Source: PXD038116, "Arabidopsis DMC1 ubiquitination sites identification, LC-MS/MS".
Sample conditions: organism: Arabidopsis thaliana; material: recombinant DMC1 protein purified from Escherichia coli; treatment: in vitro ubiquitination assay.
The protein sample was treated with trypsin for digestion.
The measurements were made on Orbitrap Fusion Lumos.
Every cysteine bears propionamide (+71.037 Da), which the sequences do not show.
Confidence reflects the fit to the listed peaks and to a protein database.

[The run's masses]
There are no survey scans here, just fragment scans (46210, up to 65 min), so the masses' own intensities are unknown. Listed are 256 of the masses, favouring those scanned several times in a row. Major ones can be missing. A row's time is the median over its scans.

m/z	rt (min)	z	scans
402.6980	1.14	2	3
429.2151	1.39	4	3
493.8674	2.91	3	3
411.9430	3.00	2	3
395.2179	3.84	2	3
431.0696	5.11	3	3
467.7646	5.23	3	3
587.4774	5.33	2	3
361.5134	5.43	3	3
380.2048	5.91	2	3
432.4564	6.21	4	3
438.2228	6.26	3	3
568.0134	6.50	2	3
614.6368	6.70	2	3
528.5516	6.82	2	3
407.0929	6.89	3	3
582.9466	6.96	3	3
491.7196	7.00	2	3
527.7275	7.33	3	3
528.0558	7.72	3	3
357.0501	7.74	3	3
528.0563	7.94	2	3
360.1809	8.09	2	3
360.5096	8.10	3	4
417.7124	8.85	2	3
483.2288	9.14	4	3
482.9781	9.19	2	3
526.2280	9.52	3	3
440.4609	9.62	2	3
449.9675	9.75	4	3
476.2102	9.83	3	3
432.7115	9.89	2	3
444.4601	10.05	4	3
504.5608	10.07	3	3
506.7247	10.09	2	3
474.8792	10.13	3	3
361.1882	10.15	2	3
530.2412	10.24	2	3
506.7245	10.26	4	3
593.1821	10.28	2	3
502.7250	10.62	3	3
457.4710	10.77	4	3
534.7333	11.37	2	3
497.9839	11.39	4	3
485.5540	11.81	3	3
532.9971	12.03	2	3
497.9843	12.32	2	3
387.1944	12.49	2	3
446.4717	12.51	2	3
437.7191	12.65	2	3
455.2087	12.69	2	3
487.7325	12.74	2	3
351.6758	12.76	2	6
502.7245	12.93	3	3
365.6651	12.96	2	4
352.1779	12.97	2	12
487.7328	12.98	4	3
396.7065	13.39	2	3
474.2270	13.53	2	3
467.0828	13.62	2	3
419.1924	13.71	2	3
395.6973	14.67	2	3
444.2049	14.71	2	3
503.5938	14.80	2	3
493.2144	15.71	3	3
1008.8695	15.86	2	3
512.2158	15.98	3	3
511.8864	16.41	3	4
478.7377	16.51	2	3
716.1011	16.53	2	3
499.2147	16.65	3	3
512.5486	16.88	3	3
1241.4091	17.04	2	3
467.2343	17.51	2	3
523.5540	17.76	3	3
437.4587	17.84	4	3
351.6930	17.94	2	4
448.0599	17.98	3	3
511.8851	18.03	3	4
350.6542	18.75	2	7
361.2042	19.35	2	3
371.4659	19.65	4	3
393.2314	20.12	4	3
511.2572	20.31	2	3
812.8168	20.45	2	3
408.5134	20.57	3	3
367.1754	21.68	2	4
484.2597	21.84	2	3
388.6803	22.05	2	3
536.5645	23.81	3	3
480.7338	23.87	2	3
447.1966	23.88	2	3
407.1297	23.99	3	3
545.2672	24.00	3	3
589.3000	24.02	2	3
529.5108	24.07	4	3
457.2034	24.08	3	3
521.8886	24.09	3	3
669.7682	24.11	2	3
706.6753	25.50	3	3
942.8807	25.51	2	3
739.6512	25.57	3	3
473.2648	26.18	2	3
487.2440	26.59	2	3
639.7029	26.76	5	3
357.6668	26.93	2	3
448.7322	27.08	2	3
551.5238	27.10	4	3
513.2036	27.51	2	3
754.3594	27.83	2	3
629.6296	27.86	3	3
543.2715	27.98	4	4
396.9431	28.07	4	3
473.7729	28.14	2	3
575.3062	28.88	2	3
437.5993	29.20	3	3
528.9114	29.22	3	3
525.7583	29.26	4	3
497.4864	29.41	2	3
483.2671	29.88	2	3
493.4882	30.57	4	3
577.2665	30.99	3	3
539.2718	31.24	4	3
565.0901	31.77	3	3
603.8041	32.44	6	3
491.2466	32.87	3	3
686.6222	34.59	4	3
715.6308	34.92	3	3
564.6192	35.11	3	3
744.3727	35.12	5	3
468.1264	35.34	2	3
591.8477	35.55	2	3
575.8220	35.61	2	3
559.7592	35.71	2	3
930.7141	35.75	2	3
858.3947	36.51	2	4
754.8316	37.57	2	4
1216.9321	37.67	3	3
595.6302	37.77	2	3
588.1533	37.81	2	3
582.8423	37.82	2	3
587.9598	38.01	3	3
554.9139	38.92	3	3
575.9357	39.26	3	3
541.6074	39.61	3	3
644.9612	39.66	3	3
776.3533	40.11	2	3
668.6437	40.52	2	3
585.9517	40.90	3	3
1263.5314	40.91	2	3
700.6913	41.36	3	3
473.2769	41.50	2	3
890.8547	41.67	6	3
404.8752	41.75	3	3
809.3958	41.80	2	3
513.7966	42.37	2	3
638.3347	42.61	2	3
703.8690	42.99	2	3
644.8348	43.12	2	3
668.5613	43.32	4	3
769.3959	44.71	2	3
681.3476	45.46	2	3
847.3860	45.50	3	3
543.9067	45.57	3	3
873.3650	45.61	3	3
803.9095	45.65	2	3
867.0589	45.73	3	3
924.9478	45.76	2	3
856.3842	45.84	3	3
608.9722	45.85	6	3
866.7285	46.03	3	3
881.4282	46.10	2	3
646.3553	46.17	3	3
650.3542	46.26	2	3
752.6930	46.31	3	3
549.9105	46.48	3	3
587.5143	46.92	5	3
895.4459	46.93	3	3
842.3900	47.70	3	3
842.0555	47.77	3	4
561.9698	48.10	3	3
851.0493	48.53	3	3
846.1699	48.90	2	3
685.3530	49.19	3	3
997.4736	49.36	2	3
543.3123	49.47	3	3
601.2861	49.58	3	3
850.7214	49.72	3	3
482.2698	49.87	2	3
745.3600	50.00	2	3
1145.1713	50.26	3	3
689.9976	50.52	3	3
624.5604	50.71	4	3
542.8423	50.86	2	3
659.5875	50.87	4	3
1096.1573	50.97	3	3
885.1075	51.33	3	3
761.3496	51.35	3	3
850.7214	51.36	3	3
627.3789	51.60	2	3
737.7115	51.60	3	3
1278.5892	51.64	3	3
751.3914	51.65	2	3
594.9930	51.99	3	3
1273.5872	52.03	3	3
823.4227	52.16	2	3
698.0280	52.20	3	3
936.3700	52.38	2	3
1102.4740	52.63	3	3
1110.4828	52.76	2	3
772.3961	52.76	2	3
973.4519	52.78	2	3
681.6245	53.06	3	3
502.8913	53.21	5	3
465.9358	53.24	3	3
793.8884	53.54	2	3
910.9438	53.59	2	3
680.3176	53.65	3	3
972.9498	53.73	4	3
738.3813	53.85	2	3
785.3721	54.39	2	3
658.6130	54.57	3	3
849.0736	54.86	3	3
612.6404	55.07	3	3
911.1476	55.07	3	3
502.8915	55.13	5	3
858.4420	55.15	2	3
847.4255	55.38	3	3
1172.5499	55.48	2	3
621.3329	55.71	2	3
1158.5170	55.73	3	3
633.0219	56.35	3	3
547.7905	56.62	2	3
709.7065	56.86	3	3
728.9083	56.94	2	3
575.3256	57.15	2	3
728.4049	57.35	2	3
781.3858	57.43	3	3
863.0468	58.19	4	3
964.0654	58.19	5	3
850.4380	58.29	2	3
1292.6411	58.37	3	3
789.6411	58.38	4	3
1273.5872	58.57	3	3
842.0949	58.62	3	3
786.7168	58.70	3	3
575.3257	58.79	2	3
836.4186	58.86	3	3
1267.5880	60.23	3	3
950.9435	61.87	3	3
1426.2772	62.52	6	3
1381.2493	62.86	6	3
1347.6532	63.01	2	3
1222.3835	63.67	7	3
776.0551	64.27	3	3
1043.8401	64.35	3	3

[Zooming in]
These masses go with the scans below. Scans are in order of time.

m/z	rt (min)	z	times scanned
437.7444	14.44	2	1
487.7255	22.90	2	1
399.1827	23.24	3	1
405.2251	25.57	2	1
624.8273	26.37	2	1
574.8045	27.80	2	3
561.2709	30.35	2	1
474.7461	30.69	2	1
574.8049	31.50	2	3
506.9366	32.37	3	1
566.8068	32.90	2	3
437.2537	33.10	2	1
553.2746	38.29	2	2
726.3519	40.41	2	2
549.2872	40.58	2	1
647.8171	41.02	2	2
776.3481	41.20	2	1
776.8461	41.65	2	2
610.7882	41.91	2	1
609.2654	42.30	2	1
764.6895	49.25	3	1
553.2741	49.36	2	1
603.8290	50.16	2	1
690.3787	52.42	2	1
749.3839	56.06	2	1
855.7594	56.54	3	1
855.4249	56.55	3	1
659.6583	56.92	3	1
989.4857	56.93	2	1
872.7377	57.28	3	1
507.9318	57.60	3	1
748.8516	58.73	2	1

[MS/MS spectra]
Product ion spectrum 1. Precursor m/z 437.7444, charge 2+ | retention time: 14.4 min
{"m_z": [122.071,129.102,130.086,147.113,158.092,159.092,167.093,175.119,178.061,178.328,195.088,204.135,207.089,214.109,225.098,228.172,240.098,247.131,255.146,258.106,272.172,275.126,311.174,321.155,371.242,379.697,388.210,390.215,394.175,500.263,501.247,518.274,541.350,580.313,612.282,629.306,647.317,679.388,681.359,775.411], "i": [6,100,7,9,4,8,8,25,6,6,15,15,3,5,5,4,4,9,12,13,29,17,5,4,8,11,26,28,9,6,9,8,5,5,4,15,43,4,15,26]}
Fragment matches: 147.113 y1 +K; 204.135 y2 +G; 390.215 y3 +W; 518.274 y4 +Q; 647.317 y5 +E; 775.411 y6 +K; 388.210 y6²⁺; 228.172 b2 +VK; 129.102 y1-H2O; 130.086 y1-NH3; 500.263 y4-H2O; 501.247 y4-NH3; 629.306 y5-H2O; 379.697 y6-NH3²⁺; 159.092 W immonium
Best match: VKEQWGK
ID confidence: 0.99

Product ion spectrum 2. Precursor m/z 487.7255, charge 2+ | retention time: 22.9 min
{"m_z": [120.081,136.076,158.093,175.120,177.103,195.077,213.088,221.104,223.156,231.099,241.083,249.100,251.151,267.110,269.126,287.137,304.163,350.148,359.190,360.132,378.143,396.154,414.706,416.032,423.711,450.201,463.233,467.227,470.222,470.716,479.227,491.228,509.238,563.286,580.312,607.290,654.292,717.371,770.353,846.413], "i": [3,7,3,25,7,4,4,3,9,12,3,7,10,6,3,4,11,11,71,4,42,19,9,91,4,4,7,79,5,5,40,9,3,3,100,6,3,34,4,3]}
Fragment matches: 607.290 y5; 770.353 y6 +Y; 450.201 y7-H2O²⁺; 350.148 b3-H2O; 177.103 a2; 120.081 F immonium; 136.076 Y immonium
Best match: GFYSQCAK
ID confidence: 0.50
Close rivals: MMMLYER with an M+1 precursor, 0.20; something unlisted, 0.30

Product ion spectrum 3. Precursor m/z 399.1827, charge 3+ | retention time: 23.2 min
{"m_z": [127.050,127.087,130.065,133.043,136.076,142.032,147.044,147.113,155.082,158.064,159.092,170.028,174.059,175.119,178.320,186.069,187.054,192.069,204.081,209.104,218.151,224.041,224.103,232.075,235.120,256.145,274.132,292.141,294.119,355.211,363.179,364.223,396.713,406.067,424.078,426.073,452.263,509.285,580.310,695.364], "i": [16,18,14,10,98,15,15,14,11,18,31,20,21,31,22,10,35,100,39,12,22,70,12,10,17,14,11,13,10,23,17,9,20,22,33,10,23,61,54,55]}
Fragment matches: 147.113 y1 +K; 218.151 y2 +A; 355.211 y3 +H; 452.263 y4 +P; 509.285 y5 +G; 695.364 y6 +W; 396.713 y7²⁺ +P; 232.075 b2 +GC; 204.081 a2; 292.141 internal-GPH; 363.179 internal-GPHA; 159.092 W immonium
Best match: GCDGPWGPHAK
ID confidence: 0.99

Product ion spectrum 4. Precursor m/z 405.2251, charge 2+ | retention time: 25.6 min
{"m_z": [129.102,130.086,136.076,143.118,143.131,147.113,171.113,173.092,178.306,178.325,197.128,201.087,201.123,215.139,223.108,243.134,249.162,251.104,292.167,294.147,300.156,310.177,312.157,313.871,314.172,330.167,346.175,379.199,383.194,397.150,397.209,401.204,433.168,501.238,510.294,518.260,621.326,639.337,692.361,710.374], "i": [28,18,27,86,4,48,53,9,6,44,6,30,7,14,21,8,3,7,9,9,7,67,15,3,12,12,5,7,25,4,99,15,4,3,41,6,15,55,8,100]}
Fragment matches: 147.113 y1 +K; 310.177 y2 +Y; 397.209 y3 +S; 510.294 y4 +I; 639.337 y5 +E; 710.374 y6 +A; 171.113 b2 +VA; 300.156 b3 +E; 129.102 y1-H2O; 130.086 y1-NH3; 292.167 y2-H2O; 379.199 y3-H2O; 621.326 y5-H2O; 692.361 y6-H2O; 143.118 a2; 173.092 internal-AE-CO; 201.087 internal-AE; 201.123 internal-IS; 215.139 internal-EI-CO; 223.108 internal-SY-CO; 243.134 internal-EI; 251.104 internal-SY; 312.157 internal-EIS-H2O; 314.172 internal-AEI; 330.167 internal-EIS; 401.204 internal-AEIS; 136.076 Y immonium
Best match: VAEISYK
ID confidence: 0.99

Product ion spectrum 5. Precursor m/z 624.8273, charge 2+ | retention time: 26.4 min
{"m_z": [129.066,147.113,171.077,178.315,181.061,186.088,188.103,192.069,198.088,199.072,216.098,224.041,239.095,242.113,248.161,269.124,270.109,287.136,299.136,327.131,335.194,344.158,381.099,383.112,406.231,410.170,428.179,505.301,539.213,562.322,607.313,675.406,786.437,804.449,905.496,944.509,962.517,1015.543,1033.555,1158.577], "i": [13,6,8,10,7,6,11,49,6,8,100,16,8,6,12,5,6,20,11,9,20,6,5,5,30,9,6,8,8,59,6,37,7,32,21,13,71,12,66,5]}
Fragment matches: nothing assigned
Best match: unidentified

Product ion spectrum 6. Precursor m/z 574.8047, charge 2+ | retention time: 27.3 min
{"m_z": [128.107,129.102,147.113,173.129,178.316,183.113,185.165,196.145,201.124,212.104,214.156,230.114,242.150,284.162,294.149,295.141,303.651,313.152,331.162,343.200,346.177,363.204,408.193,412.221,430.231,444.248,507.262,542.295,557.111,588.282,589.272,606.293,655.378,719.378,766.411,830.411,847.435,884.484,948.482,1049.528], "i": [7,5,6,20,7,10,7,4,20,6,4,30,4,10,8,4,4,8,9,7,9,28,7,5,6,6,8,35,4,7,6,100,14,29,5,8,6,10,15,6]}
Fragment matches: 147.113 y1 +K; 294.149 y2 +M(+15.99); 408.193 y3 +N; 606.293 y5 +PT; 303.651 y5²⁺; 719.378 y6 +L; 847.435 y7 +Q; 948.482 y8 +T; 1049.528 y9 +T; 201.124 b2 +VT; 430.231 b4 +TQ; 129.102 y1-H2O; 542.295 y5-CH4SO; 588.282 y5-H2O; 589.272 y5-NH3; 295.141 y5-NH3²⁺; 655.378 y6-CH4SO; 830.411 y7-NH3; 884.484 y8-CH4SO; 183.113 b2-H2O; 284.162 b3-H2O; 412.221 b4-H2O; 173.129 a2; 212.104 internal-TQ-H2O; 214.156 internal-QL-CO; 230.114 internal-TQ; 242.150 internal-QL; 313.152 internal-PTN; 331.162 internal-TTQ; 343.200 internal-TQL; 444.248 internal-TTQL
Best match: VTTQLPTNM(+15.99)K
ID confidence: 0.99

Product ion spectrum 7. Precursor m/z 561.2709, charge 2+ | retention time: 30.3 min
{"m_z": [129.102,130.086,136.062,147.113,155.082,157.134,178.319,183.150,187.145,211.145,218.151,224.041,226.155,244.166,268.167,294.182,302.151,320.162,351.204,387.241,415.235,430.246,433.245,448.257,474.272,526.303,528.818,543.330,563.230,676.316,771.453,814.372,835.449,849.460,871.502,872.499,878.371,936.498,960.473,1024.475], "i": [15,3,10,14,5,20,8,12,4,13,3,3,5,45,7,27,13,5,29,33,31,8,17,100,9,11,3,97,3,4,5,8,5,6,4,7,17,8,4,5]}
Fragment matches: 147.113 y1 +K; 244.166 y2 +P; 1024.475 y10; 155.082 b2 +PG; 563.230 b6; 676.316 b7 +I; 878.371 b9 +SD; 129.102 y1-H2O; 130.086 y1-NH3; 226.155 y2-H2O; 814.372 b9-CH4SO
Best match: PGGGM(+15.99)FISDPK
ID confidence: 0.99

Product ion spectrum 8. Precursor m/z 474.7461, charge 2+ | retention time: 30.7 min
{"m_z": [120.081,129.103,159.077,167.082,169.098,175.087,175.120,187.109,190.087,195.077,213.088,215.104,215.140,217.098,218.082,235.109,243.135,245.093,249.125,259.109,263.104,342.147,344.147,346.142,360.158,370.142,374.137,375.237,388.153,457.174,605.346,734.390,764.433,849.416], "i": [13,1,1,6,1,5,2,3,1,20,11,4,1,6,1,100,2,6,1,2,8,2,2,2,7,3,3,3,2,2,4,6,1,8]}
Fragment matches: 175.120 y1 +R; 375.237 y3 +TV; 605.346 y5 +MV; 734.390 y6 +E; 849.416 y7 +D; 215.104 b2 +VD; 344.147 b3 +E; 457.174 b4-H2O; 187.109 a2
Best match: VDEMVTVR
ID confidence: 0.90

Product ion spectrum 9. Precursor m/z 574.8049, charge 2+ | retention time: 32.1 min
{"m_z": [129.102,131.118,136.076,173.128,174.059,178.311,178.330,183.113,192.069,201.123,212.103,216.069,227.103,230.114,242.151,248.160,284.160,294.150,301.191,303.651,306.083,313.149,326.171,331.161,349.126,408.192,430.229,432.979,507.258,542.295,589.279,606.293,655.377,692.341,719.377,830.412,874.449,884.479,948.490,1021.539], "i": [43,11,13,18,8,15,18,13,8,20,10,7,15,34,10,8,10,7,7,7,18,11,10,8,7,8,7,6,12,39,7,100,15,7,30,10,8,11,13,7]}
The same precursor as scan 6, but 5 min later. Recurring here: scan 6's b2, b4, y2, y3, y5, y5²⁺, y6 and y8.
Fragment matches: 294.150 y2 +M(+15.99)K; 408.192 y3 +N; 606.293 y5 +PT; 303.651 y5²⁺; 719.377 y6 +L; 948.490 y8 +TQ; 201.123 b2 +VT; 430.229 b4 +TQ; 129.102 y1-H2O; 542.295 y5-CH4SO; 655.377 y6-CH4SO; 830.412 y7-NH3; 884.479 y8-CH4SO; 183.113 b2-H2O; 284.160 b3-H2O; 173.128 a2; 313.149 internal-PTN; 331.161 internal-TTQ
Best match: VTTQLPTNM(+15.99)K
ID confidence: 0.99

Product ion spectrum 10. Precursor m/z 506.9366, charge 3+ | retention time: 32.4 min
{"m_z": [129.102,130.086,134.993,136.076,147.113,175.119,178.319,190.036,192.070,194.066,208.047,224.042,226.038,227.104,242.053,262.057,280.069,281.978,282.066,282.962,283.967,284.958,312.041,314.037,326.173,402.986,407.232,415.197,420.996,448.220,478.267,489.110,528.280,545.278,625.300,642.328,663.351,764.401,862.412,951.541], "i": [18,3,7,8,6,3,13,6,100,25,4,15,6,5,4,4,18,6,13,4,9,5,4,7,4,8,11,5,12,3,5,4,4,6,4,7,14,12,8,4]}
Fragment matches: 147.113 y1 +K; 407.232 y3 +PY; 478.267 y4 +A; 663.351 y6 +GQ; 764.401 y7 +T; 415.197 b4; 528.280 b5 +L; 642.328 b6 +N; 129.102 y1-H2O; 130.086 y1-NH3; 227.104 b2-NH3; 625.300 b6-NH3; 136.076 Y immonium
Best match: KDGNLNLTGQAPYK
ID confidence: 0.99

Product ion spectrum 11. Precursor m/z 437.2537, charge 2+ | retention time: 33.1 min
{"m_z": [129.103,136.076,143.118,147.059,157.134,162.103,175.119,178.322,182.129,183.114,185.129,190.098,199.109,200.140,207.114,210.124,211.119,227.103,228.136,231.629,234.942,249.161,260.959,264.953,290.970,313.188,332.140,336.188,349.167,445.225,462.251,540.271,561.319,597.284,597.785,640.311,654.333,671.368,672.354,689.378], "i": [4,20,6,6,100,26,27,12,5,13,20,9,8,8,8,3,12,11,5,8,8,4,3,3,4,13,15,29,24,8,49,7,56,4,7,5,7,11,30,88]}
Fragment matches: 175.119 y1 +R; 349.167 y2 +C; 462.251 y3 +L; 561.319 y4 +V; 689.378 y5 +Q; 185.129 b2 +AI; 313.188 b3 +Q; 332.140 y2-NH3; 445.225 y3-NH3; 672.354 y5-NH3; 157.134 a2; 200.140 internal-QV-CO; 228.136 internal-QV
Best match: AIQVLCR
ID confidence: 0.98

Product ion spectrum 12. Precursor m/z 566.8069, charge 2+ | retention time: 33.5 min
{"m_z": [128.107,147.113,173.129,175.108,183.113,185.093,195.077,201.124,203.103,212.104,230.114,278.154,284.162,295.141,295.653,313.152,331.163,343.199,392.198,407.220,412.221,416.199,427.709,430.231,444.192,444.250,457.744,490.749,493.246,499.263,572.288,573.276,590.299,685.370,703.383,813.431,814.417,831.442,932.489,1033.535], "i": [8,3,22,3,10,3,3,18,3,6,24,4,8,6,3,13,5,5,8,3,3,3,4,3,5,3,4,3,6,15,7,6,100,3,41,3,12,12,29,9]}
Compared with scan 6, this peptide measures about 16.00 Da lighter. The peaks in common include scan 6's b2, b4 and y1. Shifted by that mass, divided by the ion's charge: scan 6's y2 to 278.154, y3 to 392.198, y5 to 590.299, y5²⁺ to 295.653, y6 to 703.383.
Fragment matches: 147.113 y1 +K; 278.154 y2 +M; 392.198 y3 +N; 493.246 y4 +T; 590.299 y5 +P; 295.653 y5²⁺; 703.383 y6 +L; 831.442 y7 +Q; 932.489 y8 +T; 1033.535 y9 +T; 201.124 b2 +VT; 430.231 b4 +TQ; 572.288 y5-H2O; 573.276 y5-NH3; 685.370 y6-H2O; 813.431 y7-H2O; 814.417 y7-NH3; 407.220 y7-H2O²⁺; 457.744 y8-H2O²⁺; 183.113 b2-H2O; 284.162 b3-H2O; 412.221 b4-H2O; 173.129 a2; 175.108 internal-TT-CO; 185.093 internal-TT-H2O; 203.103 internal-TT; 212.104 internal-TQ-H2O; 230.114 internal-TQ; 295.141 internal-PTN-H2O; 313.152 internal-PTN; 331.163 internal-TTQ; 343.199 internal-TQL; 444.192 internal-PTNM; 444.250 internal-TTQL
Best match: VTTQLPTNMK
ID confidence: 0.99

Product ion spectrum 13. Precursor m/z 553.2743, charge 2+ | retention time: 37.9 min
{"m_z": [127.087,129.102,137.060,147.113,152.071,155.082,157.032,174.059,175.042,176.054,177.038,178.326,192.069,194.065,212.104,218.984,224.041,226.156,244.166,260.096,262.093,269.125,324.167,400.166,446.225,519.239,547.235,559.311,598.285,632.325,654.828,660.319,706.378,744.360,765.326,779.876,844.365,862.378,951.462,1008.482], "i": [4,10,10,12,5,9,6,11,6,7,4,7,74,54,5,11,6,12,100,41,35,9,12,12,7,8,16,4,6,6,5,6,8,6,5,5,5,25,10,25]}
Against scan 7, the neutral mass is about 15.99 Da lighter. Shared peaks include scan 7's b2, y1 and y2. Moved by the same mass: that scan's b6 to 547.235, b7 to 660.319, b9 to 862.378, y10 to 1008.482.
Fragment matches: 147.113 y1 +K; 244.166 y2 +P; 446.225 y4 +SD; 559.311 y5 +I; 706.378 y6 +F; 951.462 y9 +GGM; 1008.482 y10 +G; 155.082 b2 +PG; 212.104 b3 +G; 269.125 b4 +G; 400.166 b5 +M; 547.235 b6 +F; 660.319 b7 +I; 862.378 b9 +SD; 129.102 y1-H2O; 226.156 y2-H2O; 844.365 b9-H2O; 127.087 a2; 519.239 a6; 632.325 a7
Best match: PGGGMFISDPK
ID confidence: 0.99

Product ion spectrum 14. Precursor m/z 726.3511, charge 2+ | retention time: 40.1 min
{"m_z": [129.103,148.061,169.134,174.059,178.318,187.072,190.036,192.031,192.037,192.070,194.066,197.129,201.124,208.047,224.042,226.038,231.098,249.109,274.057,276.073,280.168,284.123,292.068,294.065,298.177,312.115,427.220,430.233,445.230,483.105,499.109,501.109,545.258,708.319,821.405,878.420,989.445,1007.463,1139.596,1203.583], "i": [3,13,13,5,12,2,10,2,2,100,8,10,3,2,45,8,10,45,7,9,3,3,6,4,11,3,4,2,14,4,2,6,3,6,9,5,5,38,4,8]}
Fragment matches: 148.061 y1 +E; 249.109 y2 +T; 445.230 y4 +PV; 430.233 b4; 545.258 b5 +D; 708.319 b6 +Y; 821.405 b7 +L; 878.420 b8 +G; 1007.463 b9 +E; 1203.583 b11 +PV; 231.098 y2-H2O; 427.220 y4-H2O; 989.445 b9-H2O; 280.168 internal-PVT-H2O; 284.123 internal-GEP; 298.177 internal-PVT
Best match: KTAEDYLGEPVTE
ID confidence: 0.99

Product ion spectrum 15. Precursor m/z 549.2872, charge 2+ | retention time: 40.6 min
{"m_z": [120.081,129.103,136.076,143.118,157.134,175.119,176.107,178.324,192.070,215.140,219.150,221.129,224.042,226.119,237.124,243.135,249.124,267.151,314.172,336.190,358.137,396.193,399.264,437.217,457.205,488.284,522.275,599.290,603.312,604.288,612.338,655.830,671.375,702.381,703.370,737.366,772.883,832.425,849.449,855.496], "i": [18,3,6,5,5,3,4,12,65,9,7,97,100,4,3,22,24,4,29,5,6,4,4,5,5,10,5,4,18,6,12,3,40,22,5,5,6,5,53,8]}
Fragment matches: 488.284 y4; 603.312 y5 +D; 702.381 y6 +V; 849.449 y7 +F; 249.124 b2 +TF; 396.193 b3 +F; 129.103 y1-H2O; 832.425 y7-NH3; 221.129 a2; 358.137 internal-DNQ; 457.205 internal-VDNQ; 120.081 F immonium
Best match: TFFVDNQVK
ID confidence: 0.99

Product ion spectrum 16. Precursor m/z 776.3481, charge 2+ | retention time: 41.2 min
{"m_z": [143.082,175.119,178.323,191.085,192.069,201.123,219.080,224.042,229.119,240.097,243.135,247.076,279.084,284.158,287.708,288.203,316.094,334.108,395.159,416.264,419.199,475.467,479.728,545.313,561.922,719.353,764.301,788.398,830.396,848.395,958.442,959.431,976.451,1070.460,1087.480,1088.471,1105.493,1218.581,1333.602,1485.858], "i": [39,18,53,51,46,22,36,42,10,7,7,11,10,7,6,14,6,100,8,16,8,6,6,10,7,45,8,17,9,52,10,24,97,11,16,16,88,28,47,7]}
Fragment matches: 175.119 y1 +R; 288.203 y2 +L; 416.264 y3 +Q; 719.353 y5 +CE; 848.395 y6 +E; 976.451 y7 +Q; 1105.493 y8 +E; 1218.581 y9 +L; 1333.602 y10 +D; 219.080 b2 +SM; 334.108 b3 +D; 958.442 y7-H2O; 959.431 y7-NH3; 479.728 y7-H2O²⁺; 1087.480 y8-H2O; 1088.471 y8-NH3; 316.094 b3-H2O; 191.085 a2; 201.123 internal-DL-CO; 229.119 internal-DL; 243.135 internal-LE; 247.076 internal-MD
Best match: SMDLEQECEQLR
ID confidence: 0.99

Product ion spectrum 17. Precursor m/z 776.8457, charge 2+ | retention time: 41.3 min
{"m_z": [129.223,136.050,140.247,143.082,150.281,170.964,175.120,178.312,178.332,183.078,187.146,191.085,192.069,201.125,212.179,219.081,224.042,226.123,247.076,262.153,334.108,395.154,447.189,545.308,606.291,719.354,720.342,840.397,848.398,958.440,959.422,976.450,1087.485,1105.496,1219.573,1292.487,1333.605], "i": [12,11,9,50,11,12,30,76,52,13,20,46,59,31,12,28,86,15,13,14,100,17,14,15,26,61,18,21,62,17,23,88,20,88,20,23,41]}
Fragment matches: 175.120 y1 +R; 545.308 y4 +EQL; 719.354 y5 +C; 848.398 y6 +E; 976.450 y7 +Q; 1105.496 y8 +E; 1333.605 y10 +DL; 219.081 b2 +SM; 334.108 b3 +D; 447.189 b4 +L; 958.440 y7-H2O; 959.422 y7-NH3; 1087.485 y8-H2O; 191.085 a2; 247.076 internal-MD
Best match: SMDLEQECEQLR with an M+1 precursor
ID confidence: 0.99

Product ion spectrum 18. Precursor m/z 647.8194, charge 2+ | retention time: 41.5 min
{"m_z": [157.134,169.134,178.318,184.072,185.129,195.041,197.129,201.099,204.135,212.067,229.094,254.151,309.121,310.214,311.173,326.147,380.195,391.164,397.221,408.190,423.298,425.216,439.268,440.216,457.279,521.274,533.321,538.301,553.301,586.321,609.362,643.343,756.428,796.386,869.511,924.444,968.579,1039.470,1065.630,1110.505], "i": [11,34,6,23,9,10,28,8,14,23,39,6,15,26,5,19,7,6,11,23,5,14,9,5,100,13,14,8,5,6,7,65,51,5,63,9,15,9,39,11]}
Fragment matches: 796.386 y6; 924.444 y8 +GA; 1039.470 y9 +D; 1110.505 y10 +A; 185.129 b2 +AL; 157.134 a2
Best match: ALADGATDYLER
ID confidence: 0.90
Further peaks fit a co-eluting peptide: NNPVLIGEPGVGK/2 at m/z 647.36, with 204.135 y2; 229.094 b2; 326.147 b3; 425.216 b4; 457.279 y5; 538.301 b5; 586.321 y6; 643.343 y7; 756.428 y8; 869.511 y9; 968.579 y10; 1065.630 y11

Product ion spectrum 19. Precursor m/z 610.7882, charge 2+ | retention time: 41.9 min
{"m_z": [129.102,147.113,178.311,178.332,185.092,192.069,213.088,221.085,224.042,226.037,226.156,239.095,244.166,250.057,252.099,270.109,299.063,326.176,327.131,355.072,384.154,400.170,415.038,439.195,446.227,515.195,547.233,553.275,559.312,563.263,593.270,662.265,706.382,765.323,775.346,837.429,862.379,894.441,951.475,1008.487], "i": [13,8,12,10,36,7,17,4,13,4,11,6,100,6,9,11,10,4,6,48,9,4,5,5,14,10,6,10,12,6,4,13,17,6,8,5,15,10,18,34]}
Compared with scan 13, this peptide measures about 115.03 Da heavier. Shared peaks include that scan's y1, y2, y4, y5, y6, y9 and y10. Moved by the same mass: that scan's b2 to 270.109 (b3 here), b3 to 327.131 (b4 here), b4 to 384.154 (b5 here), b5 to 515.195 (b6 here), b6 to 662.265 (b7 here).
Fragment matches: 147.113 y1 +K; 244.166 y2 +P; 446.227 y4 +SD; 559.312 y5 +I; 706.382 y6 +F; 837.429 y7 +M; 894.441 y8 +G; 951.475 y9 +G; 1008.487 y10 +G; 553.275 y11²⁺ +P; 213.088 b2 +DP; 270.109 b3 +G; 327.131 b4 +G; 384.154 b5 +G; 515.195 b6 +M; 662.265 b7 +F; 775.346 b8 +I; 862.379 b9 +S; 129.102 y1-H2O; 226.156 y2-H2O; 252.099 b3-H2O; 185.092 a2; 400.170 internal-PGGGM; 547.233 internal-PGGGMF
Best match: DPGGGMFISDPK
ID confidence: 0.99

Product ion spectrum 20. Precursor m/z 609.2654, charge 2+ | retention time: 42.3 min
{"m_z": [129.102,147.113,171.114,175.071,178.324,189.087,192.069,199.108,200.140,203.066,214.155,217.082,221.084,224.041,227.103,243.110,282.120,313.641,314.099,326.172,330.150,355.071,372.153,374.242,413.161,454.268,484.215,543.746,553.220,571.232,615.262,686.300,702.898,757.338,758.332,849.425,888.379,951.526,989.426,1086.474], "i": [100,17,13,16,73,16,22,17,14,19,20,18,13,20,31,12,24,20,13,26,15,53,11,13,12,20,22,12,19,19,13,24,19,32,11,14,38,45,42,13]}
Fragment matches: 147.113 y1 +K; 615.262 y4 +MCY; 686.300 y5 +A; 757.338 y6 +A; 888.379 y7 +M; 989.426 y8 +T; 1086.474 y9 +P; 543.746 y9²⁺; 330.150 b3 +MPT; 129.102 y1-H2O
Best match: MPTMAAMCYK
ID confidence: 0.99

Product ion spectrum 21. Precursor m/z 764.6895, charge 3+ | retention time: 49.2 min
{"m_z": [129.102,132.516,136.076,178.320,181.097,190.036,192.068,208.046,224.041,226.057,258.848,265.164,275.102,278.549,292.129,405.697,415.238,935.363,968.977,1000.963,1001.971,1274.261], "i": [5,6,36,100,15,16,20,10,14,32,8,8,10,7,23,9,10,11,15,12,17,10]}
Fragment matches: nothing assigned
Best match: not identified

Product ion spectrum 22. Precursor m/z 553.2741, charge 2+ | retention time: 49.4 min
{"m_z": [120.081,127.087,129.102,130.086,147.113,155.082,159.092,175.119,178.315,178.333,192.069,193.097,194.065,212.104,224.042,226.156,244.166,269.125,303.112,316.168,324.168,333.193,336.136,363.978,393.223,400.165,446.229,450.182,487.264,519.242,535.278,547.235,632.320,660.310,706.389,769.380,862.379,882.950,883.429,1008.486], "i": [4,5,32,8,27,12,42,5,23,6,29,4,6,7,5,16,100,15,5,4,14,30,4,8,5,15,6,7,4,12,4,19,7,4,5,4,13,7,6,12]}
Same precursor as scan 13, but 11 min later. Recurring here: that scan's b4, b5, b6, b9, y1, y2, y4 and y10.
Fragment matches: 147.113 y1 +K; 244.166 y2 +P; 446.229 y4 +SD; 1008.486 y10; 155.082 b2 +PG; 212.104 b3 +G; 269.125 b4 +G; 400.165 b5 +M; 547.235 b6 +F; 862.379 b9 +ISD; 129.102 y1-H2O; 130.086 y1-NH3; 226.156 y2-H2O; 127.087 a2; 519.242 a6; 303.112 internal-GGGM; 336.136 internal-GMF; 120.081 F immonium
Best match: PGGGMFISDPK
ID confidence: 0.99

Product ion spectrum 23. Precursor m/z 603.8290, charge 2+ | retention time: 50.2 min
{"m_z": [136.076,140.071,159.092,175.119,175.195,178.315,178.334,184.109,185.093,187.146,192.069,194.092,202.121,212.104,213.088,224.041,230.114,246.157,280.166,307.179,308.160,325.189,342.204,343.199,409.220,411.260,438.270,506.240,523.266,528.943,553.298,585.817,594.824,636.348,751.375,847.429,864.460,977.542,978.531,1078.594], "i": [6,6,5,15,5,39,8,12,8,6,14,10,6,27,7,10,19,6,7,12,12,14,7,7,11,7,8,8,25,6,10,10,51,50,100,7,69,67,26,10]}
Fragment matches: 175.119 y1 +R; 246.157 y2 +A; 409.220 y3 +Y; 523.266 y4 +N; 636.348 y5 +L; 751.375 y6 +D; 864.460 y7 +L; 977.542 y8 +L; 1078.594 y9 +T; 230.114 b2 +QT; 343.199 b3 +L; 506.240 y4-NH3; 847.429 y7-NH3; 212.104 b2-H2O; 213.088 b2-NH3; 325.189 b3-H2O; 438.270 b4-H2O; 553.298 b5-H2O; 202.121 a2; 594.824 precursor-H2O²⁺; 342.204 internal-LLD; 136.076 Y immonium
Best match: QTLLDLNYAR
ID confidence: 0.99

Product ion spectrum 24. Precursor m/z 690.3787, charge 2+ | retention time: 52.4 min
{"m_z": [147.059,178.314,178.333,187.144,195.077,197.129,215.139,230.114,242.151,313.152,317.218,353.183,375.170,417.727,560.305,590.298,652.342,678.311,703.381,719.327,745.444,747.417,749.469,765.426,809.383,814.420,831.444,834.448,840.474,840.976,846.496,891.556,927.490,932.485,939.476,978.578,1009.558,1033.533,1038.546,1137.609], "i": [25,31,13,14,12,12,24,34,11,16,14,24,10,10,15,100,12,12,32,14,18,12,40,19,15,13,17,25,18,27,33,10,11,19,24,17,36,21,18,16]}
Fragment matches: 317.218 y3 +GLK; 745.444 y7; 846.496 y8 +T; 1009.558 y9 +Y; 1137.609 y10 +Q; 560.305 y10-H2O²⁺; 353.183 b3-H2O; 215.139 a2
Best match: ELQYTSEVLGLK
ID confidence: 0.90
Further peaks fit a co-eluting peptide: TQLAHTLCVTTQLPTNMK/3 at m/z 691.03, with 230.114 b2; 590.298 y5; 652.342 b6; 703.381 y6; 765.426 b7; 831.444 y7; 932.485 y8; 939.476 b8; 1033.533 y9

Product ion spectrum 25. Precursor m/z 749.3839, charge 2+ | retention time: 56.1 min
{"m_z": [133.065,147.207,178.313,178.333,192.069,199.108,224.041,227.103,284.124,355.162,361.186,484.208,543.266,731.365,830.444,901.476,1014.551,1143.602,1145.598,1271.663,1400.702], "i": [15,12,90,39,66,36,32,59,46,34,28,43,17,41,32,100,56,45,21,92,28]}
Fragment matches: 361.186 y3 +GER; 731.365 y6 +QLE; 830.444 y7 +V; 901.476 y8 +A; 1014.551 y9 +I; 1143.602 y10 +E; 1271.663 y12 +GA; 1400.702 y13 +E; 227.103 b2 +PE; 284.124 b3 +G; 355.162 b4 +A; 484.208 b5 +E; 199.108 a2
Best match: PEGAEIAVQLEGER
ID confidence: 0.99

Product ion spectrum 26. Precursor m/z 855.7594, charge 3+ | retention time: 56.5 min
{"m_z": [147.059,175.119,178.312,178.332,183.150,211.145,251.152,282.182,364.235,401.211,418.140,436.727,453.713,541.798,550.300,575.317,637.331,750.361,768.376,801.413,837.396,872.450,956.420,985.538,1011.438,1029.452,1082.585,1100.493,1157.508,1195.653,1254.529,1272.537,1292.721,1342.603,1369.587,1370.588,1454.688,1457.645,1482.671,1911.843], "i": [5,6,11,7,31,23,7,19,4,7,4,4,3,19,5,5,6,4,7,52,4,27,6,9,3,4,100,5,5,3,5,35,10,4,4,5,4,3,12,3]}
Fragment matches: 175.119 y1 +R; 575.317 y5; 801.413 y7 +PE; 401.211 y7²⁺; 872.450 y8 +A; 436.727 y8²⁺; 985.538 y9 +L; 1082.585 y10 +P; 541.798 y10²⁺; 1292.721 y12 +PI; 251.152 b2 +IH; 364.235 b3 +L; 550.300 b5 +DA; 637.331 b6 +S; 768.376 b7 +M; 1029.452 b9 +SC; 1100.493 b10 +A; 1157.508 b11 +G; 1272.537 b12 +D; 1369.587 b13 +P; 1482.671 b14 +I; 750.361 b7-H2O; 837.396 b8-H2O; 1011.438 b9-H2O; 1254.529 b12-H2O; 1454.688 a14; 183.150 internal-PI-CO; 211.145 internal-PI; 282.182 internal-PLA; 418.140 internal-CAGD; 1370.588 b13 M+1
Best match: IHLDASMSCAGDPIPLAPETVAER with an M+1 precursor
ID confidence: 0.99

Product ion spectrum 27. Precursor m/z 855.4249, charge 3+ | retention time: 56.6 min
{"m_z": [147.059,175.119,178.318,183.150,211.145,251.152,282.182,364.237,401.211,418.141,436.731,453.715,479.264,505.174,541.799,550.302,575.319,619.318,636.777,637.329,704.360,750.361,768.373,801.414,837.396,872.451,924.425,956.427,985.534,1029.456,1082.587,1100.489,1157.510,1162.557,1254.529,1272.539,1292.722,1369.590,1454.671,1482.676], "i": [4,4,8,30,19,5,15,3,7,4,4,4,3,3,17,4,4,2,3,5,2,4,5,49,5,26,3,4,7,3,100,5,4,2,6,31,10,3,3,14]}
Fragment matches: 175.119 y1 +R; 575.319 y5; 704.360 y6 +E; 801.414 y7 +P; 401.211 y7²⁺; 872.451 y8 +A; 436.731 y8²⁺; 985.534 y9 +L; 1082.587 y10 +P; 541.799 y10²⁺; 1292.722 y12 +PI; 251.152 b2 +IH; 364.237 b3 +L; 479.264 b4 +D; 550.302 b5 +A; 637.329 b6 +S; 768.373 b7 +M; 1029.456 b9 +SC; 1100.489 b10 +A; 1157.510 b11 +G; 1272.539 b12 +D; 636.777 b12²⁺; 1369.590 b13 +P; 1482.676 b14 +I; 619.318 b6-H2O; 750.361 b7-H2O; 837.396 b8-H2O; 1254.529 b12-H2O; 183.150 internal-PI-CO; 211.145 internal-PI; 282.182 internal-PLA; 418.141 internal-CAGD
Best match: IHLDASMSCAGDPIPLAPETVAER
ID confidence: 0.99

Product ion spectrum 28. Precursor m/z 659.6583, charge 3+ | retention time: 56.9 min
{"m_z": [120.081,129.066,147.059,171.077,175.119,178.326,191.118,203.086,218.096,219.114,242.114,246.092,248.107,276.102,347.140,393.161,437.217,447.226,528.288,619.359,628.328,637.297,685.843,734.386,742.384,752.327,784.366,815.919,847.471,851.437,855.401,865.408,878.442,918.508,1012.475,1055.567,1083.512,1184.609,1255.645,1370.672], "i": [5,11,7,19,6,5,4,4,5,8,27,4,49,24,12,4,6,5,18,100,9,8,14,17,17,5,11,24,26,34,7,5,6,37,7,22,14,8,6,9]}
Fragment matches: 175.119 y1 +R; 619.359 y5; 734.386 y6 +D; 847.471 y7 +L; 918.508 y8 +A; 1055.567 y9 +H; 528.288 y9²⁺; 1184.609 y10 +E; 1255.645 y11 +A; 628.328 y11²⁺; 1370.672 y12 +D; 685.843 y12²⁺; 742.384 y13²⁺ +I; 815.919 y14²⁺ +F; 851.437 y15²⁺ +A; 276.102 b2 +TC; 347.140 b3 +A; 248.107 a2; 191.118 internal-AF-CO; 218.096 internal-CA-CO; 219.114 internal-AF; 246.092 internal-CA; 393.161 internal-CAF; 437.217 internal-HALD; 447.226 internal-AFID; 120.081 F immonium
Best match: TCAFIDAEHALDPIYAR
ID confidence: 0.99

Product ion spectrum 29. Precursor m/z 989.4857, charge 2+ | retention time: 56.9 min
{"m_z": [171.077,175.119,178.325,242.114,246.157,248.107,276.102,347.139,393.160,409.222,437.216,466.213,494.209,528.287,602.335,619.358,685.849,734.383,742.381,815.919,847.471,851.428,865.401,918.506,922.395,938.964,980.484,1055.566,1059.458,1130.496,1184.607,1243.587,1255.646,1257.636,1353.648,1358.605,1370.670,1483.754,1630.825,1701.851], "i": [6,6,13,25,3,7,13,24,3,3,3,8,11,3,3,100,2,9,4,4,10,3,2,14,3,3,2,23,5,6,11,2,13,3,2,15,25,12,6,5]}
Fragment matches: 175.119 y1 +R; 246.157 y2 +A; 409.222 y3 +Y; 619.358 y5 +PI; 734.383 y6 +D; 847.471 y7 +L; 918.506 y8 +A; 1055.566 y9 +H; 528.287 y9²⁺; 1184.607 y10 +E; 1255.646 y11 +A; 1370.670 y12 +D; 1483.754 y13 +I; 742.381 y13²⁺; 1630.825 y14 +F; 815.919 y14²⁺; 1701.851 y15 +A; 851.428 y15²⁺; 276.102 b2 +TC; 347.139 b3 +A; 494.209 b4 +F; 922.395 b8; 1059.458 b9 +H; 1130.496 b10 +A; 1243.587 b11 +L; 1358.605 b12 +D; 602.335 y5-NH3; 1353.648 y12-NH3; 248.107 a2; 466.213 a4; 393.160 internal-CAF; 437.216 internal-HALD
Best match: TCAFIDAEHALDPIYAR with an M+1 precursor
ID confidence: 0.99

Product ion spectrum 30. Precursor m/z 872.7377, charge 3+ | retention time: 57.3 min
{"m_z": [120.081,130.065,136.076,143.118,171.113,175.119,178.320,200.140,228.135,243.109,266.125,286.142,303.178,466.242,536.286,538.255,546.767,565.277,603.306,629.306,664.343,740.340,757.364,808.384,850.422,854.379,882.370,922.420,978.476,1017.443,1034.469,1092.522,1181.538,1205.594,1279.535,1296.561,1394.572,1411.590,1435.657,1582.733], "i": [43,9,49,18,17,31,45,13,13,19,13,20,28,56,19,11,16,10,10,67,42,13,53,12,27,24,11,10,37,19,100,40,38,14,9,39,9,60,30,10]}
Fragment matches: 175.119 y1 +R; 303.178 y2 +Q; 466.242 y3 +Y; 629.306 y4 +Y; 757.364 y5 +Q; 1034.469 y7 +YN; 1181.538 y8 +F; 1296.561 y9 +D; 1411.590 y10 +D; 171.113 b2 +VA; 286.142 b3 +D; 536.286 b5 +IH; 664.343 b6 +Q; 850.422 b7 +W; 978.476 b8 +Q; 1092.522 b9 +N; 546.767 b9²⁺; 603.306 b10²⁺ +L; 1435.657 b12 +DD; 1582.733 b13 +F; 740.340 y5-NH3; 854.379 y6-NH3; 1017.443 y7-NH3; 1279.535 y9-NH3; 1394.572 y10-NH3; 538.255 b9-NH3²⁺; 143.118 a2; 200.140 internal-NL-CO; 228.135 internal-NL; 243.109 internal-QN; 266.125 internal-HQ; 120.081 F immonium; 136.076 Y immonium
Best match: VADIHQWQNLDDFYNQYYQR
ID confidence: 0.99

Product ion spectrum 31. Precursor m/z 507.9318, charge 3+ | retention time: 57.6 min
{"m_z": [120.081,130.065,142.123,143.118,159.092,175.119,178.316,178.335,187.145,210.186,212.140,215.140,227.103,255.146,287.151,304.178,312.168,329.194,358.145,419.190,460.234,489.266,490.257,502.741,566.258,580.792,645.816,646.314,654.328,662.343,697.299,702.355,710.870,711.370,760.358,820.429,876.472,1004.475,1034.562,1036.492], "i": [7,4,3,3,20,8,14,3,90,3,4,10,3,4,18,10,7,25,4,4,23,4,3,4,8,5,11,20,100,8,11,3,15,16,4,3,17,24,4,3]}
Fragment matches: 175.119 y1 +R; 329.194 y3 +GP; 460.234 y4 +M; 646.314 y5 +W; 760.358 y6 +N; 1004.475 y8 +PF; 502.741 y8²⁺; 580.792 y9²⁺ +R; 654.328 y10²⁺ +F; 710.870 y11²⁺ +L; 215.140 b2 +TL; 876.472 b7; 255.146 y2-NH3; 312.168 y3-NH3; 645.816 y10-NH3²⁺; 702.355 y11-NH3²⁺; 187.145 a2; 304.178 internal-FR; 120.081 F immonium; 159.092 W immonium; 711.370 y11²⁺ M+1
Best match: TLFRPFNWMGPR
ID confidence: 0.99

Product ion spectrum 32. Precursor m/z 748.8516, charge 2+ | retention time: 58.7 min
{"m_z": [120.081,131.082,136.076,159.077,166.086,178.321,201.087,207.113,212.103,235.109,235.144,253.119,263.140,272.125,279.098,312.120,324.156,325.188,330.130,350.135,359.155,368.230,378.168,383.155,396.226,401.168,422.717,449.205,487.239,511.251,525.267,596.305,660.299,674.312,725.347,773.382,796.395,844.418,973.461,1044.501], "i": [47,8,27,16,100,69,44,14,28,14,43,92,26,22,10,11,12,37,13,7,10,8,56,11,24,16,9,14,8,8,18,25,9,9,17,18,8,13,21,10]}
Fragment matches: 166.086 y1 +F; 253.119 y2 +S; 324.156 y3 +A; 263.140 b2 +VY; 378.168 b3 +D; 449.205 b4 +A; 660.299 b6 +PN; 773.382 b7 +L; 844.418 b8 +A; 973.461 b9 +E; 1044.501 b10 +A; 235.109 y2-H2O; 235.144 a2; 131.082 internal-AS-CO; 159.077 internal-AS; 201.087 internal-AE; 212.103 internal-PN; 272.125 internal-AEA; 279.098 internal-YD; 312.120 internal-EAE-H2O; 325.188 internal-PNL; 330.130 internal-EAE; 350.135 internal-YDA; 359.155 internal-AEAS; 396.226 internal-APNL; 401.168 internal-AEAE; 525.267 internal-PNLAE; 596.305 internal-PNLAEA; 120.081 F immonium; 136.076 Y immonium
Best match: VYDAPNLAEAEASF
ID confidence: 0.99

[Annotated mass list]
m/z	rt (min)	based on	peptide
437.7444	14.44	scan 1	VKEQWGK
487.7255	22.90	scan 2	GFYSQCAK (only a guess)
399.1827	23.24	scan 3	GCDGPWGPHAK
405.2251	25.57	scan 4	VAEISYK
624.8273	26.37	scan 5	not assigned
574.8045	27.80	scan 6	VTTQLPTNM(+15.99)K
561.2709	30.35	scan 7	PGGGM(+15.99)FISDPK
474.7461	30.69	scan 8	VDEMVTVR
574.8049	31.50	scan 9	VTTQLPTNM(+15.99)K
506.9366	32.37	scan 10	KDGNLNLTGQAPYK
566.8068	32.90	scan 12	VTTQLPTNMK
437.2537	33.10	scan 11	AIQVLCR
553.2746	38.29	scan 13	PGGGMFISDPK
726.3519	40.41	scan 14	KTAEDYLGEPVTE
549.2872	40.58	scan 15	TFFVDNQVK
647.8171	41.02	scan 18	ALADGATDYLER
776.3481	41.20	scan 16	SMDLEQECEQLR
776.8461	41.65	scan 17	SMDLEQECEQLR with an M+1 precursor
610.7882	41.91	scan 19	DPGGGMFISDPK
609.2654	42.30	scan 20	MPTMAAMCYK
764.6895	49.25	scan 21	not assigned
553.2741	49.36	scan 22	PGGGMFISDPK
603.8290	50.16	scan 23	QTLLDLNYAR
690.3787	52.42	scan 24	ELQYTSEVLGLK
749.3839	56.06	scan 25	PEGAEIAVQLEGER
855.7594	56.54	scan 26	IHLDASMSCAGDPIPLAPETVAER with an M+1 precursor
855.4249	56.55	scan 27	IHLDASMSCAGDPIPLAPETVAER
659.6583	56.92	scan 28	TCAFIDAEHALDPIYAR
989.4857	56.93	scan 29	TCAFIDAEHALDPIYAR with an M+1 precursor
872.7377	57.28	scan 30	VADIHQWQNLDDFYNQYYQR
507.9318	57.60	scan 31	TLFRPFNWMGPR
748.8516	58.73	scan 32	VYDAPNLAEAEASF